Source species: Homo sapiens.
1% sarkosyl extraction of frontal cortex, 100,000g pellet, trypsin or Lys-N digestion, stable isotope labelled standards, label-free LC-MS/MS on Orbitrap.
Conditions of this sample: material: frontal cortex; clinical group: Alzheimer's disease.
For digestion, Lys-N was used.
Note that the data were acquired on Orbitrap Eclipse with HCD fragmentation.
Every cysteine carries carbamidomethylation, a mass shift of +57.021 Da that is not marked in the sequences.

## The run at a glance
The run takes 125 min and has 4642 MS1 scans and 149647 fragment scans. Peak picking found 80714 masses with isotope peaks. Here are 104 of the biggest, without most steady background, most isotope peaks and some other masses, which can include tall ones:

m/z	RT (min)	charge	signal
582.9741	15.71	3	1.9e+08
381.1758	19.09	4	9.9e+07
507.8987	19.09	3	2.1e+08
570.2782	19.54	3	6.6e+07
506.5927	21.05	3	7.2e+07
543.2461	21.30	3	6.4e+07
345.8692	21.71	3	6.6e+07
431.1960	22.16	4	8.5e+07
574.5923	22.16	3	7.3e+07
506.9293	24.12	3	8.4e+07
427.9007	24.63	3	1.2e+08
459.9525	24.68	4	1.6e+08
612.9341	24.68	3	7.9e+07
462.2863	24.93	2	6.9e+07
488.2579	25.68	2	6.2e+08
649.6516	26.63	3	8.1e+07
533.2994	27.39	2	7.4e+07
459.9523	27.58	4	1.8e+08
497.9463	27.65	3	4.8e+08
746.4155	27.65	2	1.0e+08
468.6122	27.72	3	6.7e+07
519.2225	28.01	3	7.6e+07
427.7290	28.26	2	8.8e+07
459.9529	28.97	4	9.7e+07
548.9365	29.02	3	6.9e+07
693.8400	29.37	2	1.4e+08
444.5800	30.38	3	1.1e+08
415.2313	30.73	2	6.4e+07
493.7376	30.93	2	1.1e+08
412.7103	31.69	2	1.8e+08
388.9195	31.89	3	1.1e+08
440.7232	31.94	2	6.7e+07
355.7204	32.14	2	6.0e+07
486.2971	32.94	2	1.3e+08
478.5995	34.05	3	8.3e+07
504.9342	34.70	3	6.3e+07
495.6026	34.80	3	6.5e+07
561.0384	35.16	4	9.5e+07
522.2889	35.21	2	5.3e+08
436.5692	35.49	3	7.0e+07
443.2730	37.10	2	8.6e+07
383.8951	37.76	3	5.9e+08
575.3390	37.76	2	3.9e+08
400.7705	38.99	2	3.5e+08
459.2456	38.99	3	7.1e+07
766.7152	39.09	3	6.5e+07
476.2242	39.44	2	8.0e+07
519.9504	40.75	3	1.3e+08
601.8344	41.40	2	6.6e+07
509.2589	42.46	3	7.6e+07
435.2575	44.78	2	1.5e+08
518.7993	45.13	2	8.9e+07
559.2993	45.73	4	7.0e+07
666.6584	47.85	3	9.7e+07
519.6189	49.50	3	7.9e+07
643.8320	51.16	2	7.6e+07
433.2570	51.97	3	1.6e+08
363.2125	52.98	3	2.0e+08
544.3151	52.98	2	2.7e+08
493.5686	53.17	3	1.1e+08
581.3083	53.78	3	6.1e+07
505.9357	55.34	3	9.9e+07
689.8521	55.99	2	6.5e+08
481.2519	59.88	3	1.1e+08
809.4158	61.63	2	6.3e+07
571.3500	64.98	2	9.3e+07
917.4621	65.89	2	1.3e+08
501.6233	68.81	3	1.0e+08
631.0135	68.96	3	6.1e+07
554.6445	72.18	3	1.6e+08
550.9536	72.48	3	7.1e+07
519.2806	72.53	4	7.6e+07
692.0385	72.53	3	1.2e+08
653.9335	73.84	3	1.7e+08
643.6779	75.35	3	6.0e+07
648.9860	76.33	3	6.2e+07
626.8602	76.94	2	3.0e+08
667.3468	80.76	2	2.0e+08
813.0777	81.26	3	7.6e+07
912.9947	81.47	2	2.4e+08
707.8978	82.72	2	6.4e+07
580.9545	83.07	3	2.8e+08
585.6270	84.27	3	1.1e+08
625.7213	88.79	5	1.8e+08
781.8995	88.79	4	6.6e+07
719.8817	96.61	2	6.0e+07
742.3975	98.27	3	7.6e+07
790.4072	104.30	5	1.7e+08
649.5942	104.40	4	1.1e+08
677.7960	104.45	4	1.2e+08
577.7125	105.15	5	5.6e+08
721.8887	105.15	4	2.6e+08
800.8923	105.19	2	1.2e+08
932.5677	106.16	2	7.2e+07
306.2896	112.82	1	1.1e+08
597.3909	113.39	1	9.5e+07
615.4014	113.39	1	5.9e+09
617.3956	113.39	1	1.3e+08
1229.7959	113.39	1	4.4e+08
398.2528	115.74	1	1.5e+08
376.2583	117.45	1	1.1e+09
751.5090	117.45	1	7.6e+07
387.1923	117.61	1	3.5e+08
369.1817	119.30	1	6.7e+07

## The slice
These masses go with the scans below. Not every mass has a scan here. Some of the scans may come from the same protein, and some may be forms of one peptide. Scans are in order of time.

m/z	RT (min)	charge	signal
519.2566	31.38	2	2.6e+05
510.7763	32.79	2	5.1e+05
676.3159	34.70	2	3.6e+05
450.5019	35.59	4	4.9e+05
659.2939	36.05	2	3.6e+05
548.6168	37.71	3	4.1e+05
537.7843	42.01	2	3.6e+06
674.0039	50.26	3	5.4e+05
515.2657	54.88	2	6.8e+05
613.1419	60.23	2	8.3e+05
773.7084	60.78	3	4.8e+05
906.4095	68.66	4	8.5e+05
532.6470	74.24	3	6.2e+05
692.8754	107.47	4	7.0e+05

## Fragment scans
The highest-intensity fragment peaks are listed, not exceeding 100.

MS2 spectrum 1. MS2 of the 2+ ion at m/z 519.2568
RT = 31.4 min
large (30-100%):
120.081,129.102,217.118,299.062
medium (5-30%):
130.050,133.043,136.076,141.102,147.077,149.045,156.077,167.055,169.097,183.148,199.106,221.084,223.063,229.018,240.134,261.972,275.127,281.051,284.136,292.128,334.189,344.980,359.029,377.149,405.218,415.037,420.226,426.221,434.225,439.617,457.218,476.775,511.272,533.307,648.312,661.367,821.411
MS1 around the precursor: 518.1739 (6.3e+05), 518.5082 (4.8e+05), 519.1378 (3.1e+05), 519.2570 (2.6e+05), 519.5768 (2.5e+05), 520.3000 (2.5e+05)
Possible identities: {"KQYLQCPT": "near certain"}
Source protein: SHC-transforming protein 3 (SHC3, Q92529)
Annotation: 217.118 y2 | 377.149 y3 | 420.226 b3 | 533.307 b4 | 661.367 b5 | 821.411 b6 | 199.106 y2-H2O | 240.134 b2-NH3 | 133.043 imm C(cam) | 136.076 imm Y

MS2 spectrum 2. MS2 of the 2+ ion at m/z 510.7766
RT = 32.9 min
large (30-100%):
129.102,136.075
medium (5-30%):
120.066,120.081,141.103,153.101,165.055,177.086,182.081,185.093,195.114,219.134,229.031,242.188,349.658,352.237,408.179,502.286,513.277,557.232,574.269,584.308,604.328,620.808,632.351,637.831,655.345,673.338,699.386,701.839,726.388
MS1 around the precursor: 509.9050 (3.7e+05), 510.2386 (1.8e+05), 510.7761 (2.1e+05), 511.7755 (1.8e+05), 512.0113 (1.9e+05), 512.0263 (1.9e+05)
Possible identities: {"KANAQAAALY": "near certain"}
Source protein: Macrophage-capping protein (CAPG, P40121)
Annotation: 182.081 y1 | 513.277 b5 | 584.308 b6 | 655.345 b7 | 726.388 b8 | 136.075 imm Y

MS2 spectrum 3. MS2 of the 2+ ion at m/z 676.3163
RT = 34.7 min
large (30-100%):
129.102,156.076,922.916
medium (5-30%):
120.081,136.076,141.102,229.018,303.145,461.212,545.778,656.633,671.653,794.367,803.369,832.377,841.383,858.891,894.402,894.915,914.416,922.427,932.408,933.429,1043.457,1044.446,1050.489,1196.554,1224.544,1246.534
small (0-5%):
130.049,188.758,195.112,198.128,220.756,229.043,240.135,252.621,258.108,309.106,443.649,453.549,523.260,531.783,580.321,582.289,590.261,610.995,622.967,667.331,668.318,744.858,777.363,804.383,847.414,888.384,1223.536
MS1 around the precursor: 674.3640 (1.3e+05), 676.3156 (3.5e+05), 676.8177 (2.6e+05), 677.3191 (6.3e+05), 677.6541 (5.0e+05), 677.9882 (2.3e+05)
Possible identities: {"KYQEGGVESAFH": "near certain"}
Source protein: Macrophage-capping protein (CAPG, P40121)
Annotation: 156.076 y1 | 303.145 y2 | 461.212 y4 | 590.261 y5 | 803.369 y8 | 932.408 y9 | 1223.536 y11 | 1196.554 b11 | 1043.457 y10-NH3 | 120.081 imm F | 136.076 imm Y

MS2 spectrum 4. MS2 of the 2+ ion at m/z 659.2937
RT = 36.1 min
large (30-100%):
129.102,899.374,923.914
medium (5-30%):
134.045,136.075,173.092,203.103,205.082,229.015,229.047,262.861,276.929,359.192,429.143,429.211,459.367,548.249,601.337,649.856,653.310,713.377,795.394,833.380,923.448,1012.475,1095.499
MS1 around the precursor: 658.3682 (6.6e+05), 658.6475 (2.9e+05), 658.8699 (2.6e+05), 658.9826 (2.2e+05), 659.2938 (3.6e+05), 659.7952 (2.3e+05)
Possible identities: {"KEGNPEEDLTAD": "very likely"}
Source protein: Macrophage-capping protein (CAPG, P40121)
Annotation: 134.045 y1 | 205.082 y2 | 429.211 b4 | 899.374 b8 | 1012.475 b9 | 1095.499 b10-H2O | 548.249 b10-H2O^2+

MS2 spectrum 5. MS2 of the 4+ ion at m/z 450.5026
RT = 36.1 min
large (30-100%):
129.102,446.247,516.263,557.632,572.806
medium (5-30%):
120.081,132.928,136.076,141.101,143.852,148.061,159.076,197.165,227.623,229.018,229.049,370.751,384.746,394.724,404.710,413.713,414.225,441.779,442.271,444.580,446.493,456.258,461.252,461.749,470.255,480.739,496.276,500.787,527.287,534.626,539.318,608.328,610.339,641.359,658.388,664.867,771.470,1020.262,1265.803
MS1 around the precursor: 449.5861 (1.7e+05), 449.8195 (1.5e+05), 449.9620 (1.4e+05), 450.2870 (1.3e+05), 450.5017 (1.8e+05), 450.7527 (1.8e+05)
Possible identities: {"KARDLALAIRDSERQG": "very likely"}
Source protein: Macrophage-capping protein (CAPG, P40121)
Annotation: 480.739 y8^2+ | 516.263 y9^2+ | 572.806 y10^2+ | 608.328 y11^2+ | 664.867 y12^2+ | 557.632 y15^3+ | 384.746 b7^2+ | 227.623 b4-NH3^2+ | 446.247 prec-NH3^4+ | 456.258 ARDL internal

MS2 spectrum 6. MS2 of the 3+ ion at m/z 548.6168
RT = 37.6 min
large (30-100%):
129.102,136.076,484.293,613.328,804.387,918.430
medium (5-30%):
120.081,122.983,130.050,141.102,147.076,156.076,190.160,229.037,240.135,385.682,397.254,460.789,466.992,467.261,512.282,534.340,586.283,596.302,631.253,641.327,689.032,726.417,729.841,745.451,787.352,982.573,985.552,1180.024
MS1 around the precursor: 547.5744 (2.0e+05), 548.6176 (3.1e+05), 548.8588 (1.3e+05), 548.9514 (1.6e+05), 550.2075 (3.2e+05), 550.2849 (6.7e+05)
Possible identities: {"KQLNEINYEDHKL": "near certain"}
Source protein: Complement factor B (CFB, P00751)
Annotation: 397.254 y3 | 512.282 y4 | 641.327 y5 | 804.387 y6 | 918.430 y7 | 484.293 b4 | 613.328 b5 | 726.417 b6 | 787.352 y6-NH3 | 240.135 b2-NH3 | 120.081 b2-H2O^2+ | 467.261 b4-NH3 | 596.302 b5-NH3 | 136.076 imm Y

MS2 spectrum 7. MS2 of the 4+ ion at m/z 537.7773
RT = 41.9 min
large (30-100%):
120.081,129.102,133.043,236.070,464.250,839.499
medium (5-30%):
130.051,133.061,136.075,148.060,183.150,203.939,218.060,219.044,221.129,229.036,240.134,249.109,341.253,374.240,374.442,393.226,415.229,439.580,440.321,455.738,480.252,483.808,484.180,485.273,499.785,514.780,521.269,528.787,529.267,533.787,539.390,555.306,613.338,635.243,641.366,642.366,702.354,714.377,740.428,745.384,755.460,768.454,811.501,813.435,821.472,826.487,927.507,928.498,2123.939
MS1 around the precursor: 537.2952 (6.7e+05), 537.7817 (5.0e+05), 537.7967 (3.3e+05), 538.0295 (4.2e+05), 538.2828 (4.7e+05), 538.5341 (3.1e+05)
Possible identities: {"KKAAAEDVNVTFEDQQKIN": "very likely"}
Source protein: Prefoldin subunit 4 (PFDN4, Q9NQP4)
Annotation: 133.061 y1 | 374.240 y3 | 745.384 y6 | 129.102 b2^2+ | 714.377 b7 | 813.435 b8 | 464.250 b9^2+ | 702.354 b13^2+ | 485.273 y4-NH3 | 613.338 y5-NH3 | 455.738 b9-NH3^2+ | 555.306 b11-H2O^2+ | 120.081 imm F
Another precursor seems to contribute: KLVVVGDGACG/2 at m/z 537.78, with 236.070 y2 | 341.253 b3 | 440.321 b4 | 539.390 b5 | 635.243 y7 | 839.499 b9

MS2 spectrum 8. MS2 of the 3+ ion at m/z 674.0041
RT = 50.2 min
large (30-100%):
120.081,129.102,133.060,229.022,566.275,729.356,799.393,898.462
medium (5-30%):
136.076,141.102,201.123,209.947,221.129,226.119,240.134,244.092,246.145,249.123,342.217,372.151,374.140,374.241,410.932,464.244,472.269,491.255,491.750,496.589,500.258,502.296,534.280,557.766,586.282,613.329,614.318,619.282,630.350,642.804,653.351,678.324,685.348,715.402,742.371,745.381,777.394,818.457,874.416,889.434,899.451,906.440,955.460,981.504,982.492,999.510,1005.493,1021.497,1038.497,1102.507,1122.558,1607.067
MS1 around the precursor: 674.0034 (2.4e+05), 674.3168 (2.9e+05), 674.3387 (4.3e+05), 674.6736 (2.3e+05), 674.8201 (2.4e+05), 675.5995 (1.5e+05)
Against scan 7, the neutral mass is about 128.09 Da lighter. Shared peaks include scan 7's y1, y3 and y6. Moved by the same mass: scan 7's b7 to 586.282 (b6 here), b8 to 685.348 (b7 here).
Possible identities: {"KAAAEDVNVTFEDQQKIN": "near certain"}
Source protein: Prefoldin subunit 4 (PFDN4, Q9NQP4)
Annotation: 133.060 y1 | 246.145 y2 | 374.241 y3 | 502.296 y4 | 630.350 y5 | 745.381 y6 | 874.416 y7 | 1021.497 y8 | 1122.558 y9 | 342.217 b4 | 586.282 b6 | 685.348 b7 | 799.393 b8 | 898.462 b9 | 999.510 b10 | 500.258 b10^2+ | 613.329 y5-NH3 | 981.504 b10-H2O | 982.492 b10-NH3 | 491.255 b10-H2O^2+ | 491.750 b10-NH3^2+ | 201.123 VT internal | 221.129 TF-CO internal | 244.092 DQ internal | 249.123 TF internal | 372.151 DQQ internal | 120.081 imm F

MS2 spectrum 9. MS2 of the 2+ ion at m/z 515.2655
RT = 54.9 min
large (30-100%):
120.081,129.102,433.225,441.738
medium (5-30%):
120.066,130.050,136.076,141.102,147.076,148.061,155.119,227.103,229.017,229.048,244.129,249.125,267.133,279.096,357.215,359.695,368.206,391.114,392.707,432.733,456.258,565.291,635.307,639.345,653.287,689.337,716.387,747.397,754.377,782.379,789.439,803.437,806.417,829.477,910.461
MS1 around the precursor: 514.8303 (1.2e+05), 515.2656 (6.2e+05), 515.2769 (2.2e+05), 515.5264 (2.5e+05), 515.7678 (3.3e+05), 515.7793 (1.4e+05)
Possible identities: {"KDLKDYFT": "likely"}
Source protein: Heterogeneous nuclear ribonucleoprotein A/B (HNRNPAB, Q99729), if the peptide is right
Annotation: 120.066 y1 | 267.133 y2 | 244.129 b2 | 357.215 b3 | 910.461 b7 | 249.125 y2-H2O | 227.103 b2-NH3 | 120.081 imm F | 136.076 imm Y

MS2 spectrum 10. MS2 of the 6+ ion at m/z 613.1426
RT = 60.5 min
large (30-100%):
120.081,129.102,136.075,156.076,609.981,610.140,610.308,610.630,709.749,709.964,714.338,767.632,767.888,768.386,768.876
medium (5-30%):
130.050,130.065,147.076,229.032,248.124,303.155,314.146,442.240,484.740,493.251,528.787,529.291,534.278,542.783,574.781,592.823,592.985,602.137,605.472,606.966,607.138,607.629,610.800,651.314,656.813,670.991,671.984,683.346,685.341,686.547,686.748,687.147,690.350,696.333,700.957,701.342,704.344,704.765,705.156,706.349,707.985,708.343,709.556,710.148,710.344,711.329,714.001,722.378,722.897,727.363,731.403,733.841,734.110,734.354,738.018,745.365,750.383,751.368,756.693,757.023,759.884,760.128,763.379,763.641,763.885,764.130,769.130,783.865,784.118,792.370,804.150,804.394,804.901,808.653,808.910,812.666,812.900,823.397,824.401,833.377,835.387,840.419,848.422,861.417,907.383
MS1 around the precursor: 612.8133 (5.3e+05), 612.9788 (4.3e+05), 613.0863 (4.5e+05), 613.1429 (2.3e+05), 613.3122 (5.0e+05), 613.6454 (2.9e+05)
Possible identities: no reliable match

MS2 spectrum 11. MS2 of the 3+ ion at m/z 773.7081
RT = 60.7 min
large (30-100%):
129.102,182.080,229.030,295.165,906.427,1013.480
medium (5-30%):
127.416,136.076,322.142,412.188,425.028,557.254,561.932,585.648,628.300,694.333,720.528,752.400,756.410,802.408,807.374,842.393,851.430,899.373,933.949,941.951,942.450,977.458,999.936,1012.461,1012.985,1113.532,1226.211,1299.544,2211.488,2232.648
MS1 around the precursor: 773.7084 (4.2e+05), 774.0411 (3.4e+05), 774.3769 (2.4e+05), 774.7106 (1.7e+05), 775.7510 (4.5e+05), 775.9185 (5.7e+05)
Possible identities: {"KEGNPEEDLTADKANAQAAALY": "very likely"}
Source protein: Macrophage-capping protein (CAPG, P40121)
Annotation: 182.080 y1 | 295.165 y2 | 899.373 b8 | 1012.461 b9 | 557.254 b10^2+ | 1299.544 b12 | 842.393 b16^2+ | 906.427 b17^2+ | 941.951 b18^2+ | 977.458 b19^2+ | 1012.985 b20^2+ | 412.188 b4-NH3 | 136.076 imm Y | 942.450 b18^2+ isotope | 1013.480 b20^2+ isotope

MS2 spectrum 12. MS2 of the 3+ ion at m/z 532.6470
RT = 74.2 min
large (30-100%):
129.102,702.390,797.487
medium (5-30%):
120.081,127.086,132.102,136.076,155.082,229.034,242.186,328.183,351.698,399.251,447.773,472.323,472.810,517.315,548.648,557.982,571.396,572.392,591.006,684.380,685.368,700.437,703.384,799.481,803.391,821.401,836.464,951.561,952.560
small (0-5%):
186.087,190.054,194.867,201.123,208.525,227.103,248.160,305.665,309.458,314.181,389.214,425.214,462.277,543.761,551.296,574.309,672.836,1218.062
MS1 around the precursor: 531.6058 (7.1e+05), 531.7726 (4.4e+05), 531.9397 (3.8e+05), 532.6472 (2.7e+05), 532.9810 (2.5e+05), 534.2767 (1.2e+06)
Possible identities: {"KQFIQGPPEVIRAL": "near certain"}
Source protein: Ethylmalonyl-CoA decarboxylase (ECHDC1, Q9NTX5)
Annotation: 132.102 y1 | 472.323 y4 | 571.396 y5 | 700.437 y6 | 797.487 y7 | 399.251 y7^2+ | 447.773 y8^2+ | 951.561 y9 | 517.315 b4 | 702.390 b6 | 351.698 b6^2+ | 120.081 b2-H2O^2+ | 314.181 b5-H2O^2+ | 684.380 b6-H2O | 685.368 b6-NH3 | 127.086 GP-CO internal | 155.082 GP internal | 186.087 QG internal | 227.103 PE internal | 952.560 y9 isotope

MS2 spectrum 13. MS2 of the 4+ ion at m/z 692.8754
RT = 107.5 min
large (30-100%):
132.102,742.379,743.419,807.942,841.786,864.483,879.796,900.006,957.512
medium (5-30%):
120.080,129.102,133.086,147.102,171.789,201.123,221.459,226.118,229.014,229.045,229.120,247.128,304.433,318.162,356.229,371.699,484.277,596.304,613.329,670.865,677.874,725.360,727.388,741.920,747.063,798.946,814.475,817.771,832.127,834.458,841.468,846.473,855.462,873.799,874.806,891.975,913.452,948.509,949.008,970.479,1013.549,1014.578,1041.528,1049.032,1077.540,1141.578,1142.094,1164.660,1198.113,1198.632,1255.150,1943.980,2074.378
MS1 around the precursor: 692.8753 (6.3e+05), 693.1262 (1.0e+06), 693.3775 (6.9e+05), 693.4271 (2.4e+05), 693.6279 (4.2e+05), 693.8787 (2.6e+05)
Possible identities: {"KNLQEEIDALESRVESIQRVLADL": "near certain"}
Source protein: Prefoldin subunit 4 (PFDN4, Q9NQP4)
Annotation: 132.102 y1 | 247.128 y2 | 318.162 y3 | 814.475 y7 | 1014.578 y9 | 743.419 y13^2+ | 807.942 y14^2+ | 864.483 y15^2+ | 900.006 y16^2+ | 957.512 y17^2+ | 356.229 b3 | 613.329 b5 | 742.379 b6 | 855.462 b7 | 970.479 b8 | 1041.528 b9 | 747.063 b19^3+ | 817.771 b21^3+ | 841.468 b22^3+ | 879.796 b23^3+ | 229.120 y2-H2O | 798.946 y14-H2O^2+ | 948.509 y17-H2O^2+ | 949.008 y17-NH3^2+ | 1198.113 y21-H2O^2+ | 1198.632 y21-NH3^2+ | 1255.150 y22-NH3^2+ | 226.118 b2-NH3 | 596.304 b5-NH3 | 201.123 SI internal

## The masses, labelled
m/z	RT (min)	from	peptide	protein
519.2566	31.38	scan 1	KQYLQCPT	SHC3
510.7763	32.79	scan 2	KANAQAAALY	CAPG
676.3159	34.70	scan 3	KYQEGGVESAFH	CAPG
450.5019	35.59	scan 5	KARDLALAIRDSERQG	CAPG
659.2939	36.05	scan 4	KEGNPEEDLTAD	CAPG
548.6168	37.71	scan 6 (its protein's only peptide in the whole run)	KQLNEINYEDHKL	CFB (rests on one peptide)
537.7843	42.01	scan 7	KKAAAEDVNVTFEDQQKIN	PFDN4
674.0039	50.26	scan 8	KAAAEDVNVTFEDQQKIN	PFDN4
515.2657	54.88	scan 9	KDLKDYFT (uncertain)	HNRNPAB, if the peptide is right
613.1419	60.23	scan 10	not assigned	-
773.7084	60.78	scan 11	KEGNPEEDLTADKANAQAAALY	CAPG
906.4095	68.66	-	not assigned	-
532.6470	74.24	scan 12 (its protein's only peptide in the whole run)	KQFIQGPPEVIRAL	ECHDC1 (rests on one peptide)
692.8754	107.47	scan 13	KNLQEEIDALESRVESIQRVLADL	PFDN4

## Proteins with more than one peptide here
- Scans 2, 3, 4, 5 and 11: 5 peptides of Macrophage-capping protein (CAPG, P40121). These scans cover residues 115-126, 189-204 and 231-252 of its 348 residues.
- Scans 7, 8 and 13: 3 peptides of Prefoldin subunit 4 (PFDN4, Q9NQP4). These scans cover residues 6-24 and 92-115 of its 134 residues.